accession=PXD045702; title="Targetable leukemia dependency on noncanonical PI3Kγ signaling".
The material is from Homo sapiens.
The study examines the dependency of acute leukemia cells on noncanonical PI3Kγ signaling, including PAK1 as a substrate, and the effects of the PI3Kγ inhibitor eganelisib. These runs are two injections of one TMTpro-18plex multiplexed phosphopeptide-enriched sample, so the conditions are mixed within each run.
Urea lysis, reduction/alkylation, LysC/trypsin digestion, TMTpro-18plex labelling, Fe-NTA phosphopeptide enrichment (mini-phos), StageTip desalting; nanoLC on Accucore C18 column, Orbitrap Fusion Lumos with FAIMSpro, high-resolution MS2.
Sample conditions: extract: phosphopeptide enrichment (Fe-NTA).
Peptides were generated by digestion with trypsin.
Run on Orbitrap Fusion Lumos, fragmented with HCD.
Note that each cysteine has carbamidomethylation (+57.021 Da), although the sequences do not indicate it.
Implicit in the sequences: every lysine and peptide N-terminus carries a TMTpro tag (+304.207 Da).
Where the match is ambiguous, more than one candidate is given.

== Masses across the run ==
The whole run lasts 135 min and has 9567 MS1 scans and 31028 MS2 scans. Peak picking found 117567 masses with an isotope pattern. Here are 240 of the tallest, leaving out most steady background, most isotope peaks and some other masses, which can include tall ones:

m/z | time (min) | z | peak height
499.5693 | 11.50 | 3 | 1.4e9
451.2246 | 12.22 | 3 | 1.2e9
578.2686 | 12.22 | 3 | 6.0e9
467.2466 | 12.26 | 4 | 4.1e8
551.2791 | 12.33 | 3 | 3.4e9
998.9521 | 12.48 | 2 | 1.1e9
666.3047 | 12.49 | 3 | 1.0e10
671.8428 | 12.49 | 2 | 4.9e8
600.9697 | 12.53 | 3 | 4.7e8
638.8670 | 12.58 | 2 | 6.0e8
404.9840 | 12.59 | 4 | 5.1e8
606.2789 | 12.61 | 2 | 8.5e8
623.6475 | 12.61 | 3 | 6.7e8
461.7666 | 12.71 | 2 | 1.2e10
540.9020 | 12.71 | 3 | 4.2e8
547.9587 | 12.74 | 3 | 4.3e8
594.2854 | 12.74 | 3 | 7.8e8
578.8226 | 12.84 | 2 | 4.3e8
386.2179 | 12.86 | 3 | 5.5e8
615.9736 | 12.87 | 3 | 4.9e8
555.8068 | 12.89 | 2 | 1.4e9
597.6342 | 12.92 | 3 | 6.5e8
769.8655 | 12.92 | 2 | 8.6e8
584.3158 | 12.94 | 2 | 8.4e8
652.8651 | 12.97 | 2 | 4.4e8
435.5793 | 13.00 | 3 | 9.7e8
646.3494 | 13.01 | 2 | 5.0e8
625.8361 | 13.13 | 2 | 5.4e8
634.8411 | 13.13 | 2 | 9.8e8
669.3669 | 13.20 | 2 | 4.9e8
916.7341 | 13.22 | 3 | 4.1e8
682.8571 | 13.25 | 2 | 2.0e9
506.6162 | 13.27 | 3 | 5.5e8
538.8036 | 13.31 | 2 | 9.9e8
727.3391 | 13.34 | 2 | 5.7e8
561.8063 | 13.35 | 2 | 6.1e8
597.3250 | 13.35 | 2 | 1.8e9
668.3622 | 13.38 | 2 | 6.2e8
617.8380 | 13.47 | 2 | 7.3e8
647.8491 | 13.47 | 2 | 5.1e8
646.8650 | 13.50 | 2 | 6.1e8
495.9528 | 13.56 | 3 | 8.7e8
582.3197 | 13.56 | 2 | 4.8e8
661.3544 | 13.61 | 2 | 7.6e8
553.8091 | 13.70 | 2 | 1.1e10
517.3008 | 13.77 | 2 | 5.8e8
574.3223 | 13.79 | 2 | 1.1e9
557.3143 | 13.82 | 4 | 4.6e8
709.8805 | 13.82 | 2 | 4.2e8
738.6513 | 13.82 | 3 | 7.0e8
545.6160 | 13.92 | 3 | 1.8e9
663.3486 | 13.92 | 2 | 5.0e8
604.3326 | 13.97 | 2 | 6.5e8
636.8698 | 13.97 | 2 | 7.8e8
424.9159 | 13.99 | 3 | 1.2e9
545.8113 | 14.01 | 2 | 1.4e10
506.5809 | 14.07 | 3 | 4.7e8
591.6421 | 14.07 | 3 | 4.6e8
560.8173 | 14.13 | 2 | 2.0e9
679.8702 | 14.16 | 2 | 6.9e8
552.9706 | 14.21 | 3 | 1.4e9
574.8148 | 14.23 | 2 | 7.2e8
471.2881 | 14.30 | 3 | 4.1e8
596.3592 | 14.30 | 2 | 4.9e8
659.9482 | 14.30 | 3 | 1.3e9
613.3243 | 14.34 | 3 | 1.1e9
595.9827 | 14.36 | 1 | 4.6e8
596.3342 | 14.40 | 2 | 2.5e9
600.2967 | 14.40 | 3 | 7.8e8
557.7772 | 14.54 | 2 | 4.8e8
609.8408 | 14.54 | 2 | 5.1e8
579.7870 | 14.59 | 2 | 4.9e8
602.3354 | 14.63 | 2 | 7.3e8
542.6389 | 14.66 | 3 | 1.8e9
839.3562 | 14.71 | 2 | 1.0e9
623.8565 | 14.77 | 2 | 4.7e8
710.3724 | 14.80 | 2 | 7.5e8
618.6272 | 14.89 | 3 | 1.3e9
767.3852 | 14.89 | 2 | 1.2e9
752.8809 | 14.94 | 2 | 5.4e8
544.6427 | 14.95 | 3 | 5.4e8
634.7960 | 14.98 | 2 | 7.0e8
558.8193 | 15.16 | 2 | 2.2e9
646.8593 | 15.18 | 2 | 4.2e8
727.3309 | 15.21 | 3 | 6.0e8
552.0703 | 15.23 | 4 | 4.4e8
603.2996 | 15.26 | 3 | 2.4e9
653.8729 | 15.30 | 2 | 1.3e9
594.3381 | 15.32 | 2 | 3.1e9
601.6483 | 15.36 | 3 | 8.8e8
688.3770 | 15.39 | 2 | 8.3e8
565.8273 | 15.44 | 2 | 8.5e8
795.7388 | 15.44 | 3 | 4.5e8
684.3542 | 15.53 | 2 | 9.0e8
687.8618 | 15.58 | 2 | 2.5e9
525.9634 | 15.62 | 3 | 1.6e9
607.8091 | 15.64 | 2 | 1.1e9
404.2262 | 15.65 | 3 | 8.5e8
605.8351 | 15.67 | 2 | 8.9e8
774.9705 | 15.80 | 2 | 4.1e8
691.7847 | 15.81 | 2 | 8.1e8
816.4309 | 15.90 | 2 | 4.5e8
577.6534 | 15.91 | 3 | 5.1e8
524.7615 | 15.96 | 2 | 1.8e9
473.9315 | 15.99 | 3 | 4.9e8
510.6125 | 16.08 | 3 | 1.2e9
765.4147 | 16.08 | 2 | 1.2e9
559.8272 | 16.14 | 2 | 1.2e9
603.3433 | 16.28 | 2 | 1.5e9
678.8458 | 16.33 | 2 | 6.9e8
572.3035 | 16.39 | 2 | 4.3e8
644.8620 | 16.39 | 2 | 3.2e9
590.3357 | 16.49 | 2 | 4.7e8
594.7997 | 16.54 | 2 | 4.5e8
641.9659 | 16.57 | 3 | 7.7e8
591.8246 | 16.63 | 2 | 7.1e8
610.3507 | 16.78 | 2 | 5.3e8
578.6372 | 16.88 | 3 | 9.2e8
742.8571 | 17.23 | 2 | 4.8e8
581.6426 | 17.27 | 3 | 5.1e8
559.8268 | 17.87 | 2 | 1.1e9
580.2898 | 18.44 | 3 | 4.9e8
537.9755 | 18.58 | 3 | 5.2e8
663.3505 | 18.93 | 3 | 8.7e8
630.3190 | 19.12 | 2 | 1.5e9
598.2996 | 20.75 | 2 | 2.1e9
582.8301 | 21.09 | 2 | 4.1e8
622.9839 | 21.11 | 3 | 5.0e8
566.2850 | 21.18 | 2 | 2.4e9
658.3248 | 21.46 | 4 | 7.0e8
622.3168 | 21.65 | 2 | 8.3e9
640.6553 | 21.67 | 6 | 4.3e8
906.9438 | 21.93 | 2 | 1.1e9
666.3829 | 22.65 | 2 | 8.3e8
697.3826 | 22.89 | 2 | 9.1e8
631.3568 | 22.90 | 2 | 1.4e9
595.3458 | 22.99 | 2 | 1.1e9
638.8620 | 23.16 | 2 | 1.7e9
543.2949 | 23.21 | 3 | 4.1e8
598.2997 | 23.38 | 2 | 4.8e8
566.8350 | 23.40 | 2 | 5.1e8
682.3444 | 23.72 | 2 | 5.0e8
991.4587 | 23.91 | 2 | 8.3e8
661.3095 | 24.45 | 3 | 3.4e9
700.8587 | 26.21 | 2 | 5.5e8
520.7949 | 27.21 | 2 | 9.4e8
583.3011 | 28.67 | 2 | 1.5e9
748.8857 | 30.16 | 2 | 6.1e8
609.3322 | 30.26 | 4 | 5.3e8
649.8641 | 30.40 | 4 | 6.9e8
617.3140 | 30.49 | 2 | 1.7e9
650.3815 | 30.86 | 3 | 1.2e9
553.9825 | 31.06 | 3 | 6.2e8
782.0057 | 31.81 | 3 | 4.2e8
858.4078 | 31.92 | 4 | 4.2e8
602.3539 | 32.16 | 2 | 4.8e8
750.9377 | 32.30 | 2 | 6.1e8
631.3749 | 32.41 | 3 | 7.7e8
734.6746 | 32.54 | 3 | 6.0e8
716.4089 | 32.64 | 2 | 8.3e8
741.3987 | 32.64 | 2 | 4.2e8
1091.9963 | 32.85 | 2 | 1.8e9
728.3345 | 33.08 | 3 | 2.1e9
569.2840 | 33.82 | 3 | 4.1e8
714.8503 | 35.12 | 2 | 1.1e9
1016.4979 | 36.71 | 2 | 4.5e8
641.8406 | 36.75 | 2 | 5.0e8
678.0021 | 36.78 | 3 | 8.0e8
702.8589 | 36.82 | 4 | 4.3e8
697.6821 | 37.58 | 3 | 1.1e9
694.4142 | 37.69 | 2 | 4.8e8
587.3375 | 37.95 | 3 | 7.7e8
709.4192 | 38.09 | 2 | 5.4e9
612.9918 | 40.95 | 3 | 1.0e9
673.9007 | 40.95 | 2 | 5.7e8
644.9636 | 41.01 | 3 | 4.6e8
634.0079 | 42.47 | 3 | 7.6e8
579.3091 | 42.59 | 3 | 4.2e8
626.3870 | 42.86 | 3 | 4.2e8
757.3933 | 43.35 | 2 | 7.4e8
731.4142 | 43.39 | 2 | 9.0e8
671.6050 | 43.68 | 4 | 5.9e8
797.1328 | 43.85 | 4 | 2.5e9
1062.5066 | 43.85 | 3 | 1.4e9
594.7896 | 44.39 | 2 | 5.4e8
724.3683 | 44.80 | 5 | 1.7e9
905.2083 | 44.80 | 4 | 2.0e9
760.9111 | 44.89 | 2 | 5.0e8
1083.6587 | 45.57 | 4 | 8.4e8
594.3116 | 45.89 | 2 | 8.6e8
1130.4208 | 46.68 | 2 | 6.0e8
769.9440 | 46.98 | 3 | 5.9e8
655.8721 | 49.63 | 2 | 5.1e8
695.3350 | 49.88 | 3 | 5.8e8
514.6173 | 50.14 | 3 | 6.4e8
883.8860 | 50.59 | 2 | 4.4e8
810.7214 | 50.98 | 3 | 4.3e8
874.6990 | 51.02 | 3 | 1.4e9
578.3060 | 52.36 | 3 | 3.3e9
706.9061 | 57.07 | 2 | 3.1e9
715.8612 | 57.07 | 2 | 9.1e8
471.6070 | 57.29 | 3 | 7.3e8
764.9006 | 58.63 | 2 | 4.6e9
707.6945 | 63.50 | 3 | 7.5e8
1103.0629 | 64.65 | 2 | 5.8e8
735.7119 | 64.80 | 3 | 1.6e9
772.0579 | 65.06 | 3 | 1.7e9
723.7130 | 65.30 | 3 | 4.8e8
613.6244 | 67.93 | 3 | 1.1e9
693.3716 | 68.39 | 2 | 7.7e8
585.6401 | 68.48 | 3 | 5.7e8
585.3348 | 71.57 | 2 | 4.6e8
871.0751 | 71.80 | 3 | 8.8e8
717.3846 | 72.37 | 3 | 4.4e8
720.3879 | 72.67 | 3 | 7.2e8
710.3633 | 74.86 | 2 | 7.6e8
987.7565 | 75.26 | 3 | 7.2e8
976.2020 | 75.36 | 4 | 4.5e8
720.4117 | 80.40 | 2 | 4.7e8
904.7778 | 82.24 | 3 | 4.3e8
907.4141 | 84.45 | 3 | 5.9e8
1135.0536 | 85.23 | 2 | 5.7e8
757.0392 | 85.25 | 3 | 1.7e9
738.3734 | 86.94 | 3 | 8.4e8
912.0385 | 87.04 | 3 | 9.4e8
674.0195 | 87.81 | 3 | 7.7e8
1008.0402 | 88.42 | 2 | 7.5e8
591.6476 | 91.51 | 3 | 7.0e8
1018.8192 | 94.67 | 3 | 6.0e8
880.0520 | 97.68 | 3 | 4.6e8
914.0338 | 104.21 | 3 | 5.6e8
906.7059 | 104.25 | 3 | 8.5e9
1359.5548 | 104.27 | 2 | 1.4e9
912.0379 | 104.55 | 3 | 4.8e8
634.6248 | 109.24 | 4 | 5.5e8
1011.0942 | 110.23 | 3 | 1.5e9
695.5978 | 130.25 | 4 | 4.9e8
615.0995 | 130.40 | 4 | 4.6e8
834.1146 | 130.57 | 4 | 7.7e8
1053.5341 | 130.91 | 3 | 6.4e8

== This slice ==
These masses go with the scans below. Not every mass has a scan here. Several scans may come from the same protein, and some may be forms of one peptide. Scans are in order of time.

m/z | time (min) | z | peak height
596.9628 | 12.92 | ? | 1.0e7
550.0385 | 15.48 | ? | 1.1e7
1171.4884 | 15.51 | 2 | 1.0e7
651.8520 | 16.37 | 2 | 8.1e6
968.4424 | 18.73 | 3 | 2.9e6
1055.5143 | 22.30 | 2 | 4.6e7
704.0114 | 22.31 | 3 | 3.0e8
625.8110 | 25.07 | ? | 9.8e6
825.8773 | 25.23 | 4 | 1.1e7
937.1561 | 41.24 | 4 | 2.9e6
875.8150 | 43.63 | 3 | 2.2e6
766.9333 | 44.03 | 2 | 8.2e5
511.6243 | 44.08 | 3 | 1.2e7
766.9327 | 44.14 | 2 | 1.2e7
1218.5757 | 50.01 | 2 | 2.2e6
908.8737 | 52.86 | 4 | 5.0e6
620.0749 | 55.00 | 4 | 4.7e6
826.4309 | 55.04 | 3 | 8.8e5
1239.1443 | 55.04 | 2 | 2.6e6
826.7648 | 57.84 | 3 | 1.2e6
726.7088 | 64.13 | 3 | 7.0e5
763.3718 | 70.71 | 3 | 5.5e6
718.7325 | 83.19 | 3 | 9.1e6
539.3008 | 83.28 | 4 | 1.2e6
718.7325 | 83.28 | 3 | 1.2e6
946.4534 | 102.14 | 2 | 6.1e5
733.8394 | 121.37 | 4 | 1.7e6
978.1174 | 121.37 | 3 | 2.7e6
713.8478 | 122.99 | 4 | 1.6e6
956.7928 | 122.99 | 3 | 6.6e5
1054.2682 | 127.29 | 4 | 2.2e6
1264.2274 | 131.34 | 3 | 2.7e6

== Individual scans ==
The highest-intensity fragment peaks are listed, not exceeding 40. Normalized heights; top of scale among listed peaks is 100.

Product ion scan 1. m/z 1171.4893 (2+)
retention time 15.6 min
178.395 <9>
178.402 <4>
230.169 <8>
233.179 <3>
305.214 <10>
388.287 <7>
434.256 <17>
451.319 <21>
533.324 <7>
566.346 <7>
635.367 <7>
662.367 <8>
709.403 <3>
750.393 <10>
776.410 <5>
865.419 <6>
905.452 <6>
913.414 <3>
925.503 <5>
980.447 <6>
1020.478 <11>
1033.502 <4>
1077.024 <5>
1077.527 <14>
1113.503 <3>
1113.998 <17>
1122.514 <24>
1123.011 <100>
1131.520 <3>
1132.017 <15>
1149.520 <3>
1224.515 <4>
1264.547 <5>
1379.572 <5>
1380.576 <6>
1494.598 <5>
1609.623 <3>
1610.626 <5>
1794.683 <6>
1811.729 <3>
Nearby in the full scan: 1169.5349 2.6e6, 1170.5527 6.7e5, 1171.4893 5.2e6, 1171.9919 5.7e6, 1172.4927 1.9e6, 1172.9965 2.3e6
Peptide call: EVENEDEDDDDS[Phospho]DK
Chance of being right: 99%
Ion assignments: 451.319 y(1), 434.256 b(1), 1020.478 b(6), 750.393 y(4)-H3PO4, 305.214 tag ion, 662.367 b(3), 533.324 b(2), 566.346 y(2), 635.367 y(3)-H3PO4, 1380.576 b(9) isotope, 905.452 b(5), 980.447 y(6)-H3PO4, 865.419 y(5)-H3PO4, 1379.572 b(9), 776.410 b(4), 1494.598 b(10), 1264.547 b(8), 1610.626 b(11) isotope, 1224.515 y(8)-H3PO4, 1609.623 b(11), 1131.520 b(7)-H2O, 1149.520 b(7)

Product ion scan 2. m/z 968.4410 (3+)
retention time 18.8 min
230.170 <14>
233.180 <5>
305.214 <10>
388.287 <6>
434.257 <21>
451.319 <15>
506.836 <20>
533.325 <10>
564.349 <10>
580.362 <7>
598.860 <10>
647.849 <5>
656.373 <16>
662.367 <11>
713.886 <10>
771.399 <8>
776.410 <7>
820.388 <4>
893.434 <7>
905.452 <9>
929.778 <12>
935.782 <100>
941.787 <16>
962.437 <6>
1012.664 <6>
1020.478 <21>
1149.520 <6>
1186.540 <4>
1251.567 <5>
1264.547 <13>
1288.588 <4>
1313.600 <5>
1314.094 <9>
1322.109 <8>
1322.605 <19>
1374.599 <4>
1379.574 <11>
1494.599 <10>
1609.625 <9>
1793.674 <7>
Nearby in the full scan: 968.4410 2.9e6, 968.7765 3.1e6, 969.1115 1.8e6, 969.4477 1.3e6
Relative to scan 1, this peptide measures about 561.34 Da heavier. Recurring here: scan 1's b(5), b(6), b(7), b(8), b(9), b(10), b(11) and y(1).
Peptide call: EVENEDEDDDDS[Phospho]DKEK
Chance of being right: 99%
Ion assignments: 935.782 prec-H3PO4+++, 1020.478 b(6), 434.257 b(1), 506.836 y(3)++, 656.373 y(6)-H3PO4++, 451.319 y(1), 1264.547 b(8), 662.367 b(3), 1379.574 b(9), 598.860 y(5)-H3PO4++, 713.886 y(7)-H3PO4++, 1494.599 b(10), 533.325 b(2), 564.349 y(4)++, 305.214 tag ion, 905.452 b(5), 1609.625 b(11), 771.399 y(8)-H3PO4++, 580.362 y(2), 776.410 b(4), 893.434 y(10)-H3PO4++, 1793.674 b(13)-H3PO4, 1012.664 y(3), 962.437 prec-H2O+++, 1149.520 b(7), 647.849 y(5)++, 1186.540 y(15)-H3PO4++, 820.388 y(8)++

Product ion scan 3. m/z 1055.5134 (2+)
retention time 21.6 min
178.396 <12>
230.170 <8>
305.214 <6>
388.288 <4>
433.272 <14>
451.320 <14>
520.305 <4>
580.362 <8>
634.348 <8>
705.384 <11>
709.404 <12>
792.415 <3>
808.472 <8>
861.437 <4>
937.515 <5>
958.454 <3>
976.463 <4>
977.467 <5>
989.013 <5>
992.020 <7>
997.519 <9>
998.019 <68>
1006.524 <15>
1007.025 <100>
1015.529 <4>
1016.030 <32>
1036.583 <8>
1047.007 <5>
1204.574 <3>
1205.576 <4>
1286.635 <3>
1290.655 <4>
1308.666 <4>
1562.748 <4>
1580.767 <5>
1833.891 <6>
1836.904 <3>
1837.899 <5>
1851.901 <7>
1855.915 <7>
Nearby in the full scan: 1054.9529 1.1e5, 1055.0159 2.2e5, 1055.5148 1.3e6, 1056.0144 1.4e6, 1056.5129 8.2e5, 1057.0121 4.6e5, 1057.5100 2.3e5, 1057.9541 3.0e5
Peptide call: QSNASS[Phospho]DVEVEEK
Chance of being right: 95%
Ion assignments: 1006.524 prec-H3PO4++, 433.272 b(1), 451.320 y(1), 709.404 y(3), 705.384 b(4), 580.362 y(2), 634.348 b(3), 808.472 y(4), 1036.583 y(6), 305.214 tag ion, 937.515 y(5), 1047.007 prec-NH3++, 977.467 b(7)-H3PO4 isotope, 976.463 b(7)-H3PO4, 1205.576 b(9)-H3PO4 isotope, 520.305 b(2), 861.437 b(6)-H3PO4, 792.415 b(5), 1204.574 b(9)-H3PO4

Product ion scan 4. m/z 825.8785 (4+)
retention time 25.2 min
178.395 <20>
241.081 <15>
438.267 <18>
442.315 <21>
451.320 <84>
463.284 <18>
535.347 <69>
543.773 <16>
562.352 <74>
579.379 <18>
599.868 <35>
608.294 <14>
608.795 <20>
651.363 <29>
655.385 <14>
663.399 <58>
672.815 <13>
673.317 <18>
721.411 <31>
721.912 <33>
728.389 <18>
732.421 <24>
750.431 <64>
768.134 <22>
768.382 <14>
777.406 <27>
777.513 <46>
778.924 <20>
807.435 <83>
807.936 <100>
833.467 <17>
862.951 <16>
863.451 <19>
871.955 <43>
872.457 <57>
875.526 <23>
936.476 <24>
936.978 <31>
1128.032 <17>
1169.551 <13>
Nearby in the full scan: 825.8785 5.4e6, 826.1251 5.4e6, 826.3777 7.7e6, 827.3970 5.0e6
Peptide call: TGVTSTS[Phospho]DS[Phospho]EEEGDDQEGEKK
Chance of being right: 70%
Could also be: TGVTST[Phospho]S[Phospho]DSEEEGDDQEGEKK (10%); TGVTST[Phospho]SDS[Phospho]EEEGDDQEGEKK (10%)
Localization is not certain.
Ion assignments for the leading candidate: 807.936 y(9)++ isotope, 451.320 y(1), 807.435 y(9)++, 562.352 b(3), 535.347 y(4)++, 750.431 b(5), 663.399 b(4), 872.457 y(10)++ isotope, 871.955 y(10)++, 599.868 y(5)++, 721.912 y(7)++ isotope, 721.411 y(7)++, 936.978 y(11)++ isotope, 936.476 y(11)++, 732.421 b(5)-H2O, 442.315 y(2)++, 778.924 y(8)++, 863.451 y(10)-H2O++ isotope, 463.284 b(2), 833.467 b(6)-H2O, 862.951 y(10)-H2O++, 655.385 y(6)-NH3++

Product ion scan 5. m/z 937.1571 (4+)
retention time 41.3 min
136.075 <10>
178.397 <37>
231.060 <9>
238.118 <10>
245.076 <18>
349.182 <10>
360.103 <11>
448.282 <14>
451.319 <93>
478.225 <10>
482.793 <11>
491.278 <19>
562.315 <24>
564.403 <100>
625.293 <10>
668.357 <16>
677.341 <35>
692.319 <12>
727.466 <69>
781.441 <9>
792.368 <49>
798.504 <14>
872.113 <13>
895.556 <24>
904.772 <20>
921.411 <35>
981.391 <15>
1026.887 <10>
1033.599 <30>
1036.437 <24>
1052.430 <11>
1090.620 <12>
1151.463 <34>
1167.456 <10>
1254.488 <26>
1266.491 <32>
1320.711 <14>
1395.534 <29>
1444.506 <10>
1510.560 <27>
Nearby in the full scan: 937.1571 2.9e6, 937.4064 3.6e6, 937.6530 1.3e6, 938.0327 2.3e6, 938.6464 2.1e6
Peptide call: GEADDEDDDEDGQDNQGTVTEGSS[Phospho]PAYLK
Chance of being right: 95%
Ion assignments: 564.403 y(2), 451.319 y(1), 727.466 y(3), 792.368 b(5), 921.411 b(6), 677.341 b(4), 1151.463 b(8), 1266.491 b(9), 1395.534 b(10), 1510.560 b(11), 1036.437 b(7), 562.315 b(3), 895.556 y(5), 491.278 b(2), 245.076 int(DE), 798.504 y(4), 448.282 y(5)++, 360.103 int(DDE), 482.793 y(6)-H3PO4++, 136.075 Y immonium, 231.060 int(DD)

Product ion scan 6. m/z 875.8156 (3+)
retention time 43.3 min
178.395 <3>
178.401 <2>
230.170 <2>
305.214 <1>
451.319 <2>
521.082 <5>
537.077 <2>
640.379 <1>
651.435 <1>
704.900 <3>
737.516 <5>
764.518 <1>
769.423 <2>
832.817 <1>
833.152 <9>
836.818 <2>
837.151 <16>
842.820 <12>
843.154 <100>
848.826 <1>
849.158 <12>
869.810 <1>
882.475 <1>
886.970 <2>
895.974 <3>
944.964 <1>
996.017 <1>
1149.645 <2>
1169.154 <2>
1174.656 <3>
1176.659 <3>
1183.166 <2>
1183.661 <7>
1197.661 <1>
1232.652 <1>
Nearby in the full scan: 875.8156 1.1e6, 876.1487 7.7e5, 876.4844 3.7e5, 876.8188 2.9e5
Peptide call: KPSS[Phospho]EERETEISLK
Chance of being right: 50%
Could also be: KPS[Phospho]SEERETEISLK (50%)
Localization is not certain.
Ion assignments for the leading candidate: 843.154 prec-H3PO4+++, 737.516 b(1), 895.974 y(13)-H3PO4++, 704.900 y(9)++, 451.319 y(1), 769.423 y(10)++, 640.379 y(8)++, 651.435 y(3), 882.475 b(10)-H3PO4++, 305.214 tag ion, 869.810 prec-H2O+++, 764.518 y(4), 944.964 y(13)++

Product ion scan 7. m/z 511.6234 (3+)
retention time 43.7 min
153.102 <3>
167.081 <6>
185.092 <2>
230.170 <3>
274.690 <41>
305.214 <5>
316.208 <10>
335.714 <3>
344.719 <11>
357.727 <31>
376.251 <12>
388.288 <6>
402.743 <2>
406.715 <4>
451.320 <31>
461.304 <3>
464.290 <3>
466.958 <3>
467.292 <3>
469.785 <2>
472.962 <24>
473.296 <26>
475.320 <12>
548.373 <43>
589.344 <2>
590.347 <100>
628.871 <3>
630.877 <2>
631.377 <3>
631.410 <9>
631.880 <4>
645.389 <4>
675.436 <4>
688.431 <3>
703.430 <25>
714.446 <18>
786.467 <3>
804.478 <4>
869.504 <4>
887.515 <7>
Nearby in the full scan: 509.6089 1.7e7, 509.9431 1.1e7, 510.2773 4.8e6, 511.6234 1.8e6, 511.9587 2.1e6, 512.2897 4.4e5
Peptide call: AVDITT[Phospho]PK
Chance of being right: 99%
Ion assignments: 590.347 b(3), 548.373 y(2), 274.690 y(2)++, 451.320 y(1), 703.430 b(4), 475.320 b(2), 376.251 b(1), 316.208 y(3)-H3PO4++, 631.410 y(3)-H3PO4, 887.515 b(6)-H3PO4, 305.214 tag ion, 804.478 b(5), 675.436 a(4), 406.715 y(4)-H2O++, 786.467 b(5)-H2O

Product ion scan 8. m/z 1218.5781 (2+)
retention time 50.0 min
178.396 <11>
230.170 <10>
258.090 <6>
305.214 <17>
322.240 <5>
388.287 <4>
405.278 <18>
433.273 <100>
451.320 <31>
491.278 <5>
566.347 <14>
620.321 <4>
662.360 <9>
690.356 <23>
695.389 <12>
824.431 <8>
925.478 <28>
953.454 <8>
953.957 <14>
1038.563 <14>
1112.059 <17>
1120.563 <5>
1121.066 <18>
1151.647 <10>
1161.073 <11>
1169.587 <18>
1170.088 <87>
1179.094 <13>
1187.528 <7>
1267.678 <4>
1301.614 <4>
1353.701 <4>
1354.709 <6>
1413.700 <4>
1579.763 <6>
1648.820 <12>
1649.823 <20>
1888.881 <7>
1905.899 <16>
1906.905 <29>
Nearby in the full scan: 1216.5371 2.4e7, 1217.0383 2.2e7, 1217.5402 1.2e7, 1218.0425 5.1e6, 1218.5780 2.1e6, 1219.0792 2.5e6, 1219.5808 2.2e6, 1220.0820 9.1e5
Peptide call: QPCPS[Phospho]ESDIITEEDK
Chance of being right: 90%
Could also be: QPCPSES[Phospho]DIITEEDK (5%)
Localization is not certain.
Ion assignments for the leading candidate: 433.273 b(1), 451.320 y(1), 1906.905 y(14)-H3PO4 isotope, 925.478 y(5), 690.356 b(3), 1649.823 y(12)-H3PO4 isotope, 405.278 a(1), 1169.587 prec-H3PO4++, 305.214 tag ion, 1905.899 y(14)-H3PO4, 566.347 y(2), 1038.563 y(6), 953.957 y(14)-H3PO4++ isotope, 1648.820 y(12)-H3PO4, 695.389 y(3), 1151.647 y(7), 662.360 a(3), 953.454 y(14)-H3PO4++, 824.431 y(4), 1187.528 b(8)-H3PO4, 258.090 int(PC), 1354.709 y(9) isotope, 1353.701 y(9), 1413.700 b(10)-H3PO4

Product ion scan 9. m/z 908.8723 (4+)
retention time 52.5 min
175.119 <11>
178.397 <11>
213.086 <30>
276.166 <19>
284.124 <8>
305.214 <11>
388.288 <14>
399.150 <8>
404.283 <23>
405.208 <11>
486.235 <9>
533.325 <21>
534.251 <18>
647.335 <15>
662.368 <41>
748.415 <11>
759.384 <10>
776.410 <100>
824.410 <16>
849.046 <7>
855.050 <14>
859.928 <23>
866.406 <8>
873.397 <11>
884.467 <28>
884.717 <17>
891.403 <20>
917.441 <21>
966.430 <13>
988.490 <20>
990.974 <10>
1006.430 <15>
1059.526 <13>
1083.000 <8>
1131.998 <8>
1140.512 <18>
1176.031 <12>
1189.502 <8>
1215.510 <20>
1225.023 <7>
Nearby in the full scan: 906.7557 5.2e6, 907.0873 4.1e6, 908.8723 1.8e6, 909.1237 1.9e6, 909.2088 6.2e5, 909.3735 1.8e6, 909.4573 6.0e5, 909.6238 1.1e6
Peptide call: VEENPDADS[Phospho]DFDAKS[Phospho]S[Phospho]ADDEIEETR
Chance of being right: 90%
Ion assignments: 776.410 b(4), 662.368 b(3), 213.086 int(PD), 404.283 b(1), 533.325 b(2), 988.490 b(6), 891.403 y(7), 276.166 y(2), 534.251 y(4), 1006.430 y(8), 647.335 y(5), 966.430 y(14)-H3PO4++, 1059.526 b(7), 175.119 y(1), 873.397 y(7)-H2O, 405.208 y(3), 748.415 a(4), 305.214 tag ion, 759.384 b(4)-NH3, 284.124 int(PDA), 399.150 int(PDAD)

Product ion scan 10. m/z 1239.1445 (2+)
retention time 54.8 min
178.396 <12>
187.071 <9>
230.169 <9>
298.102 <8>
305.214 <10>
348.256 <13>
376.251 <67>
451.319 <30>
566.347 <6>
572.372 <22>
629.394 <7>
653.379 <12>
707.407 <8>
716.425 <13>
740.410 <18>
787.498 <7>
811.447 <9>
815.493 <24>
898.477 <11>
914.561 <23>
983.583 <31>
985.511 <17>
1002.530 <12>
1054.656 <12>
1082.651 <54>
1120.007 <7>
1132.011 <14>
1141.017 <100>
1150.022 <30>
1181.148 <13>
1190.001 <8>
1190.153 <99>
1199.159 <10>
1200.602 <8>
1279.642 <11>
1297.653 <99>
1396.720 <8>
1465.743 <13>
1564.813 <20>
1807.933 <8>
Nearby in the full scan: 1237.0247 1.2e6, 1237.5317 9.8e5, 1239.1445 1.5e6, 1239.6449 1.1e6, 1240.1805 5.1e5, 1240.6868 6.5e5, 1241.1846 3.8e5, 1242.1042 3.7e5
Peptide call: APVGSVVS[Phospho]VPSQSSASSDK
Chance of being right: 99%
Ion assignments: 1297.653 y(10), 1190.153 prec-H3PO4++, 376.251 b(1), 1082.651 b(9)-H3PO4, 983.583 b(8)-H3PO4, 451.319 y(1), 815.493 b(6), 914.561 b(7), 572.372 b(3), 1564.813 y(13)-H3PO4, 740.410 y(4), 985.511 y(7), 1465.743 y(12)-H3PO4, 348.256 a(1), 716.425 b(5), 1002.530 y(18)-H3PO4++, 653.379 y(3), 898.477 y(6), 1279.642 y(10)-H2O, 305.214 tag ion, 811.447 y(5), 1807.933 y(16)-H3PO4, 1396.720 y(11), 1200.602 y(9), 787.498 a(6), 629.394 b(4), 566.347 y(2)

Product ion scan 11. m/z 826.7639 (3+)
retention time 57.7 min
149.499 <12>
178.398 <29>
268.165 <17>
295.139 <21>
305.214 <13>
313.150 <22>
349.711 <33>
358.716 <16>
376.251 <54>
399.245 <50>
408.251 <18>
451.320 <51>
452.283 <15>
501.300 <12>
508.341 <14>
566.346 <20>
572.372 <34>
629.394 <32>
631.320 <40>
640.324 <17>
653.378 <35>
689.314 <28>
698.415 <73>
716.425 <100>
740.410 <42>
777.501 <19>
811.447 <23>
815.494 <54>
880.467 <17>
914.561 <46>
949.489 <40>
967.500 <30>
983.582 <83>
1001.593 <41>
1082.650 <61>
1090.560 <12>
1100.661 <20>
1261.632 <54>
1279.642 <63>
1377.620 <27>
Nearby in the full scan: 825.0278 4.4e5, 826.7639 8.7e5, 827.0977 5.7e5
Peptide call: APVGSVVSVPSQSS[Phospho]ASSDK with an M+1 precursor
Chance of being right: 85%
Could also be: APVGSVVSVPSQS[Phospho]SASSDK with an M+1 precursor (15%)
Localization is not certain.
Ion assignments for the leading candidate: 716.425 b(5), 983.582 b(8)-H2O, 698.415 b(5)-H2O, 1279.642 y(10)-H3PO4, 1082.650 b(9)-H2O, 815.494 b(6), 376.251 b(1), 451.320 y(1), 914.561 b(7), 740.410 y(4), 1001.593 b(8), 653.378 y(3), 572.372 b(3), 629.394 b(4), 967.500 y(7)-H3PO4, 689.314 y(10)++, 1377.620 y(10), 811.447 y(5), 313.150 int(PSQ), 295.139 int(PSQ-H2O), 1100.661 b(9), 566.346 y(2), 880.467 y(6)-H3PO4, 640.324 y(10)-H3PO4++, 305.214 tag ion

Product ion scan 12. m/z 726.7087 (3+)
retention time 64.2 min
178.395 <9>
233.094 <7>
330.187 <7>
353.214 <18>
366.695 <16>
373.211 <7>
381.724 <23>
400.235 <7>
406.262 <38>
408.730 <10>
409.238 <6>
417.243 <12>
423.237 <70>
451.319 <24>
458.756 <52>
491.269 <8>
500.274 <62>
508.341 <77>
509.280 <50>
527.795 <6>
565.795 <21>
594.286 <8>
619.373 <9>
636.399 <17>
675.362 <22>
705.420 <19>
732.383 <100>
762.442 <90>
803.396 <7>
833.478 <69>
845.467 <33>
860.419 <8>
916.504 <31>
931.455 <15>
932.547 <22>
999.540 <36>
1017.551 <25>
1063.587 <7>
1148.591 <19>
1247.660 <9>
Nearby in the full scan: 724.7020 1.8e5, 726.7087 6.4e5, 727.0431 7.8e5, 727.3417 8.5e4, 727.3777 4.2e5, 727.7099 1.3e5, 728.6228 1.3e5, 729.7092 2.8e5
Peptide call: TPGDGLATMVAGS[Phospho]QGK
Chance of being right: 99%
Ion assignments: 732.383 b(5), 762.442 y(5)-H3PO4, 508.341 y(2), 833.478 y(6)-H3PO4, 406.262 b(1), 999.540 b(8)-H2O, 845.467 b(6), 916.504 b(7), 1017.551 b(8), 451.319 y(1), 381.724 y(5)-H3PO4++, 932.547 y(7)-H3PO4, 675.362 b(4), 705.420 y(4)-H3PO4, 1148.591 b(9), 353.214 y(4)-H3PO4++, 636.399 y(3), 931.455 y(6), 417.243 y(6)-H3PO4++, 1247.660 b(10), 619.373 y(3)-NH3, 860.419 y(5), 803.396 y(4), 233.094 int(TM), 1063.587 y(8)-H3PO4

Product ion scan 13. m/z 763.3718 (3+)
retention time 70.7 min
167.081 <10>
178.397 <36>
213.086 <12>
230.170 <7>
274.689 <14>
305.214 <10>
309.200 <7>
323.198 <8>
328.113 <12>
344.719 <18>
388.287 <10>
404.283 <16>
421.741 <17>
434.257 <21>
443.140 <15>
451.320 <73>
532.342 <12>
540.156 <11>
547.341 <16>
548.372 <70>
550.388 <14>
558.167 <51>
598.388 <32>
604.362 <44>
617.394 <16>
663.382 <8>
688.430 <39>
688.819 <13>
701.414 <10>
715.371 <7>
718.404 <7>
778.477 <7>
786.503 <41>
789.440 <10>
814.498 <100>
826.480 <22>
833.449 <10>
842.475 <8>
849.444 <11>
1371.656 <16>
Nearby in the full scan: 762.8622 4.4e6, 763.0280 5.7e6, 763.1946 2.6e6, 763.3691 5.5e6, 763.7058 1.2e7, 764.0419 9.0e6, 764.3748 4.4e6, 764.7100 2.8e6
Peptide call: ELGPLPDDDDMAS[Phospho]PK
Chance of being right: 99%
Ion assignments: 814.498 b(5), 451.320 y(1), 548.372 y(2), 558.167 int(PDDDD), 604.362 b(3), 786.503 a(5), 688.430 y(4)-H3PO4, 434.257 b(1), 344.719 y(4)-H3PO4++, 547.341 b(2), 1371.656 b(10), 617.394 y(3)-H3PO4, 443.140 int(PDDD), 274.689 y(2)++, 688.819 y(10)-H3PO4++, 328.113 int(PDD), 213.086 int(PD), 305.214 tag ion, 701.414 b(4), 309.200 y(3)-H3PO4++, 715.371 y(3)

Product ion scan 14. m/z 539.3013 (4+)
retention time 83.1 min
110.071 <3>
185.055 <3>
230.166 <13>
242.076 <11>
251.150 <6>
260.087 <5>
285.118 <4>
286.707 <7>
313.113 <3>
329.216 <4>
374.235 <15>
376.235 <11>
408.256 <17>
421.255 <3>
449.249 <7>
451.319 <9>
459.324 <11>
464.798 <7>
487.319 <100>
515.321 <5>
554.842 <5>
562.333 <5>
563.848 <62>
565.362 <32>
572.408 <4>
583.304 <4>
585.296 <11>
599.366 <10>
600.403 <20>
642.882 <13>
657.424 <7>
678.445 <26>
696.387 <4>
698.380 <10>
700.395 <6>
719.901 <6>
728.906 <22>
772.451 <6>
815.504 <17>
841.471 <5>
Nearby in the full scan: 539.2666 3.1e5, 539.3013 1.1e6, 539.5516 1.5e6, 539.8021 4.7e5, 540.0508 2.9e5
Peptide call: S[Phospho]LLGDSAPTLHLNK
Chance of being right: 99%
Ion assignments: 487.319 b(2)-H3PO4, 563.848 y(7)++, 565.362 y(2), 678.445 y(3), 728.906 y(11)++, 600.403 b(3)-H3PO4, 408.256 y(4)++, 815.504 y(4), 642.882 y(9)++, 585.296 b(2), 242.076 int(GDS-H2O), 376.235 y(7)+++, 698.380 b(3), 599.366 y(8)++, 451.319 y(1), 657.424 b(4)-H3PO4, 464.798 y(5)++, 449.249 int(PTLH), 251.150 int(LH), 700.395 y(10)++, 772.451 b(5)-H3PO4, 719.901 y(11)-H2O++, 260.087 int(GDS), 515.321 y(6)++, 562.333 int(PTLHL), 554.842 y(7)-H2O++, 110.071 H immonium

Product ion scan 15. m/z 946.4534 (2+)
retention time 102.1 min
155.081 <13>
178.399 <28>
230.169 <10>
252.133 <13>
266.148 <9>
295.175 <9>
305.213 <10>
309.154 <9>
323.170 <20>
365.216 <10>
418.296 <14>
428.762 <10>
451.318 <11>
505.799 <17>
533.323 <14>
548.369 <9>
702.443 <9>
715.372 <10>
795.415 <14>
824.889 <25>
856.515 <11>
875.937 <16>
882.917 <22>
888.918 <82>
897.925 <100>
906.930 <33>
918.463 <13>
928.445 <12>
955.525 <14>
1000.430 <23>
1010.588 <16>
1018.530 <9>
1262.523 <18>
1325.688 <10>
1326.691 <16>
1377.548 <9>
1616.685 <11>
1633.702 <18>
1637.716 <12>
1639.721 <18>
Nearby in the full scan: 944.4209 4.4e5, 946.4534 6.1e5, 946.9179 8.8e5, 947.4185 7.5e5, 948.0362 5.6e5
Against scan 13, this peptide measures about 396.20 Da lighter. Shared peaks include scan 13's y(1), y(2) and y(3). Shifted by that mass: scan 13's b(5) to 418.296 (b(1) here).
Peptide call: LPDDDDMAS[Phospho]PK
Chance of being right: 75%
Ion assignments: 1262.523 y(8), 418.296 b(1), 451.318 y(1), 715.372 y(3), 305.213 tag ion, 1377.548 y(9), 548.369 y(2)

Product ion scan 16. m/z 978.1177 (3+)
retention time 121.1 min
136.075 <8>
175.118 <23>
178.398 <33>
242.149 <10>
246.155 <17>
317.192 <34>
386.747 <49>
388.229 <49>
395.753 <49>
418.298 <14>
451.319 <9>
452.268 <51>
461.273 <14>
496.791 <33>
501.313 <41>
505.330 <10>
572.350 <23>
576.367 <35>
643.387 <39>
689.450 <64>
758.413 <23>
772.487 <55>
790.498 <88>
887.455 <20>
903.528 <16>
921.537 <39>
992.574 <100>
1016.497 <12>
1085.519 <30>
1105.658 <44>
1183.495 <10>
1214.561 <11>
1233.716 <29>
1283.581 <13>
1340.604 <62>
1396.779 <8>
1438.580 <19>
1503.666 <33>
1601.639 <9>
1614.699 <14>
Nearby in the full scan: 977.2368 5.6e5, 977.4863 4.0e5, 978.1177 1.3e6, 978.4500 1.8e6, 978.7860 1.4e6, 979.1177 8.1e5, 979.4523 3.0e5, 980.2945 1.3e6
Peptide call: LSAITMALQYGS[Phospho]ES[Phospho]EEDAALAAAR
Chance of being right: 99%
Ion assignments: 992.574 b(7), 790.498 b(5), 689.450 b(4), 772.487 b(5)-H2O, 388.229 y(4), 1105.658 b(8), 501.313 y(5), 921.537 b(6), 643.387 y(7), 576.367 b(3), 317.192 y(3), 1085.519 y(11)-H3PO4, 1233.716 b(9), 758.413 y(8), 572.350 y(6), 175.118 y(1), 887.455 y(9), 1438.580 y(14)-H3PO4, 246.155 y(2), 903.528 b(6)-H2O, 418.298 b(1), 1016.497 y(10), 1214.561 y(12)-H3PO4, 242.149 int(LQ), 1183.495 y(11), 505.330 b(2), 1601.639 y(15)-H3PO4, 136.075 Y immonium, 1396.779 b(10)

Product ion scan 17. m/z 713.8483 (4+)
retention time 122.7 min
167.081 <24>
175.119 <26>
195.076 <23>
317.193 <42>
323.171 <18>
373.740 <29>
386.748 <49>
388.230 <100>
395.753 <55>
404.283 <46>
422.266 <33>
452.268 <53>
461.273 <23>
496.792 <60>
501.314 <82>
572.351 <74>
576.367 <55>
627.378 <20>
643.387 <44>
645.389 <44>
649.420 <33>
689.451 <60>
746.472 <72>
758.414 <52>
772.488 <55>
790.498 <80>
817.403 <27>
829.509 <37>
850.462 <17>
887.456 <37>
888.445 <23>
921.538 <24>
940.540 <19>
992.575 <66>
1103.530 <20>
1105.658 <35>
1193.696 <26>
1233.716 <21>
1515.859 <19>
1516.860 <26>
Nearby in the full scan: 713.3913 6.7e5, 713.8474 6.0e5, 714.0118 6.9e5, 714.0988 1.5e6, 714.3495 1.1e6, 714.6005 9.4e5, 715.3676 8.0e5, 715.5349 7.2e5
Against scan 16, this peptide measures about 79.97 Da lighter. The peaks in common include that scan's y(1), y(3), y(4), y(5), y(6), y(7), y(8) and y(9). Shifted by that mass: that scan's y(11) to 1103.530.
Peptide call: LSAITMALQYGS[Phospho]ESEEDAALAAAR
Chance of being right: 90%
Could also be: LSAITMALQY[Phospho]GSESEEDAALAAAR (5%)
Localization is not certain.
Ion assignments for the leading candidate: 388.230 y(4), 501.314 y(5), 790.498 b(5), 572.351 y(6), 992.575 b(7), 689.451 b(4), 576.367 b(3), 772.488 b(5)-H2O, 758.414 y(8), 643.387 y(7), 317.193 y(3), 887.456 y(9), 1105.658 b(8), 175.119 y(1), 921.538 b(6), 1233.716 b(9), 1103.530 y(11)

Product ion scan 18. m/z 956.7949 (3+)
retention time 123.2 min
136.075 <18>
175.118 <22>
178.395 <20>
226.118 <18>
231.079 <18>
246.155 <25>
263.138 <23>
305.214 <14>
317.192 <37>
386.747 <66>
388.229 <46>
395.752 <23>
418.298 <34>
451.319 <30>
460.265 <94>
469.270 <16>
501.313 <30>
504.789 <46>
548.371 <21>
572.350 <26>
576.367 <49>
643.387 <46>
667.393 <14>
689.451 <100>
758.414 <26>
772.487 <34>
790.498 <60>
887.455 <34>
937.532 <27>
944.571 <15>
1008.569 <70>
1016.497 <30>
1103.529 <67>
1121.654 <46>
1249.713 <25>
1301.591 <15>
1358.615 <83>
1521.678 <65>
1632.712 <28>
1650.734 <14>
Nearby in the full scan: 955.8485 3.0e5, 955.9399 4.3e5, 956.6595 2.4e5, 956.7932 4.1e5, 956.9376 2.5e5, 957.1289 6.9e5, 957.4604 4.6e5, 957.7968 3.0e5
Relative to scan 17, the neutral mass is about 16.00 Da heavier. Recurring here: scan 17's y(3), y(4), y(5), y(6), y(7), y(8), y(9) and y(11). Shifted by that mass: that scan's b(6) to 937.532, b(7) to 1008.569, b(8) to 1121.654, b(9) to 1249.713.
Peptide call: LSAITM[Oxidation]ALQYGS[Phospho]ESEEDAALAAAR
Chance of being right: 95%
Ion assignments: 689.451 b(4), 1358.615 y(14)-H3PO4, 1008.569 b(7), 1103.529 y(11), 1521.678 y(15)-H3PO4, 790.498 b(5), 576.367 b(3), 643.387 y(7), 388.229 y(4), 1121.654 b(8), 317.192 y(3), 887.455 y(9), 418.298 b(1), 772.487 b(5)-H2O, 501.313 y(5), 1016.497 y(10), 937.532 b(6), 758.414 y(8), 572.350 y(6), 1249.713 b(9), 246.155 y(2), 175.118 y(1), 548.371 a(3), 136.075 Y immonium, 944.571 b(7)-CH4SO, 1301.591 y(13)-H3PO4, 305.214 tag ion

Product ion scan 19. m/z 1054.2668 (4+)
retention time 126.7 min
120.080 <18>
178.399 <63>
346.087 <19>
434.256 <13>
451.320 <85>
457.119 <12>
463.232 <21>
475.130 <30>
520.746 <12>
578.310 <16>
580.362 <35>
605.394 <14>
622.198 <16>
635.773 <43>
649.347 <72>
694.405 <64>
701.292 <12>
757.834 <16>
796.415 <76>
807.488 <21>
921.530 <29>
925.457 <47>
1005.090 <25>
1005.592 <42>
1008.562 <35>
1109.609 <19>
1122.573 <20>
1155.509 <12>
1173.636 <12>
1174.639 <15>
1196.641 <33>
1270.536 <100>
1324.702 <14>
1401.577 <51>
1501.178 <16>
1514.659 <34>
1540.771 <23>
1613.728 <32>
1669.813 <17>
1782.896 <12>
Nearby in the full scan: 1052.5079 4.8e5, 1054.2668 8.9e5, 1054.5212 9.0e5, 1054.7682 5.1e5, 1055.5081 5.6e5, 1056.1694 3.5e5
Peptide call: unassigned
Seems to contain ions of: EGSAFEDDDMLVSTTTSNLLLESEQSTSNLNEK [z=4] - 451.320 y(1), 578.310 b(3), 580.362 y(2), 649.347 b(4), 694.405 y(3), 796.415 b(5), 807.488 y(4), 921.530 y(5), 925.457 b(6), 1008.562 y(6), 1109.609 y(7), 1155.509 b(8), 1196.641 y(8), 1270.536 b(9), 1324.702 y(9), 1401.577 b(10), 1514.659 b(11), 1540.771 y(11), 1613.728 b(12), 1669.813 y(12), 1782.896 y(13)

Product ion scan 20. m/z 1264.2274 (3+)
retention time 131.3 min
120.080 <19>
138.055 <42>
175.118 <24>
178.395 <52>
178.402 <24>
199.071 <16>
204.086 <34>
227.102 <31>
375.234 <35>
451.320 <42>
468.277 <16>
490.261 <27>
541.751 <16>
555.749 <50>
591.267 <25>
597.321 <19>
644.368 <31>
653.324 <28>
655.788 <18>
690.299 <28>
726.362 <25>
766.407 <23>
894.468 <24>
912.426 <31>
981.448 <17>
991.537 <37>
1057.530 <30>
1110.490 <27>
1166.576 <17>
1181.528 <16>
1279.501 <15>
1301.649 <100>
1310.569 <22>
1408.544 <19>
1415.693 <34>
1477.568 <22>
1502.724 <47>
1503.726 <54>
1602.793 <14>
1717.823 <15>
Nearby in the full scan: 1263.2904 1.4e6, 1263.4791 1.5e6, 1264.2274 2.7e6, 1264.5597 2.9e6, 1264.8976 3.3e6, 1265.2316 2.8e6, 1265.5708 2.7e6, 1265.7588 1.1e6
Peptide call: YEEGES[Phospho]EAESITSFMDVSNPFYQLYDTVR
Chance of being right: 99%
Ion assignments: 1301.649 y(10), 1503.726 y(12) isotope, 1502.724 y(12), 375.234 y(3), 1415.693 y(11), 912.426 b(5), 1057.530 y(8), 653.324 y(5), 490.261 y(4), 1110.490 b(7)-H3PO4, 726.362 b(3), 175.118 y(1), 894.468 y(7), 766.407 y(6), 1477.568 b(10)-H2O, 1310.569 b(9)-H3PO4, 1408.544 b(9), 597.321 b(2), 120.080 F immonium, 981.448 b(6)-H3PO4, 1181.528 b(8)-H3PO4, 468.277 b(1), 1279.501 b(8)

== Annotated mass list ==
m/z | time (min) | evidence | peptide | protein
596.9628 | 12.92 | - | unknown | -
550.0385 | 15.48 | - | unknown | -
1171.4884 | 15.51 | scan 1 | EVENEDEDDDDS[Phospho]DK | BCCIP
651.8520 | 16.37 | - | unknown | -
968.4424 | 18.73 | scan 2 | EVENEDEDDDDS[Phospho]DKEK | BCCIP
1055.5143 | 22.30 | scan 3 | QSNASS[Phospho]DVEVEEK | PSIP1
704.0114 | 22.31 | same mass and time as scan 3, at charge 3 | QSNASS[Phospho]DVEVEEK | PSIP1
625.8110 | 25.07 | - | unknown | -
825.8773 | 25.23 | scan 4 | TGVTSTS[Phospho]DS[Phospho]EEEGDDQEGEKK (site uncertain) | PSIP1
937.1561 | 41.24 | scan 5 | GEADDEDDDEDGQDNQGTVTEGSS[Phospho]PAYLK | PBRM1
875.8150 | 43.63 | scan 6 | KPSS[Phospho]EERETEISLK (site uncertain) | PSIP1
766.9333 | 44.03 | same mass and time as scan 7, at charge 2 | AVDITT[Phospho]PK | PSIP1
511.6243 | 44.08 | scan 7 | AVDITT[Phospho]PK | PSIP1
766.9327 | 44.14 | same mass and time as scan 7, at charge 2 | AVDITT[Phospho]PK | PSIP1
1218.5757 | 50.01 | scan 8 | QPCPS[Phospho]ESDIITEEDK (site uncertain) | PSIP1
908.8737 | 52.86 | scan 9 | VEENPDADS[Phospho]DFDAKS[Phospho]S[Phospho]ADDEIEETR | NSRP1
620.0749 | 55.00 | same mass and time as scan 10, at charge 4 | APVGSVVS[Phospho]VPSQSSASSDK | AGFG1
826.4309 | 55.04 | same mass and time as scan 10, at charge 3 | APVGSVVS[Phospho]VPSQSSASSDK | AGFG1
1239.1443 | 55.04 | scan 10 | APVGSVVS[Phospho]VPSQSSASSDK | AGFG1
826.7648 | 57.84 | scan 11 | APVGSVVSVPSQSS[Phospho]ASSDK with an M+1 precursor (site uncertain) | AGFG1
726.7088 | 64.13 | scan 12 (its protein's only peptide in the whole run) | TPGDGLATMVAGS[Phospho]QGK | THAP4 (rests on one peptide)
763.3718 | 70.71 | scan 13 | ELGPLPDDDDMAS[Phospho]PK | PBRM1
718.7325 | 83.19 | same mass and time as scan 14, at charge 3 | S[Phospho]LLGDSAPTLHLNK | AGFG1
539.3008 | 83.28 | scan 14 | S[Phospho]LLGDSAPTLHLNK | AGFG1
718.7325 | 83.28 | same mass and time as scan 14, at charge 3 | S[Phospho]LLGDSAPTLHLNK | AGFG1
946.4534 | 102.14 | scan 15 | LPDDDDMAS[Phospho]PK (uncertain) | PBRM1, if the peptide is right
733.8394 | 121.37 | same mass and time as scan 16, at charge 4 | LSAITMALQYGS[Phospho]ES[Phospho]EEDAALAAAR | PBRM1
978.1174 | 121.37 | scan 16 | LSAITMALQYGS[Phospho]ES[Phospho]EEDAALAAAR | PBRM1
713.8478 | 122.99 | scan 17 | LSAITMALQYGS[Phospho]ESEEDAALAAAR (site uncertain) | PBRM1
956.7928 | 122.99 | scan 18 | LSAITM[Oxidation]ALQYGS[Phospho]ESEEDAALAAAR | PBRM1
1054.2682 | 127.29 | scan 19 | unknown | -
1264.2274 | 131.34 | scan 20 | YEEGES[Phospho]EAESITSFMDVSNPFYQLYDTVR | PBRM1

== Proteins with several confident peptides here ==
- Scans 1 and 2: 2 peptides of BRCA2 and CDKN1A-interacting protein (BCCIP, Q9P287). These scans cover residues 31-46 of its 314 residues.
- Scans 3, 4, 6, 7 and 8: 5 peptides of PC4 and SFRS1-interacting protein (PSIP1, O75475). These scans cover residues 101-113, 136-143, 202-216, 267-287 and 511-524 of its 530 residues.
- Scans 5, 13, 16, 17, 18 and 20: 4 peptides of Protein polybromo-1 (PBRM1, Q86U86). These scans cover residues 155-183, 342-394 and 624-638 of its 1689 residues. Scan 15 may belong here too.
- Scans 10, 11 and 14: 2 peptides of Arf-GAP domain and FG repeat-containing protein 1 (AGFG1, P52594). These scans cover residues 162-175 and 355-373 of its 562 residues.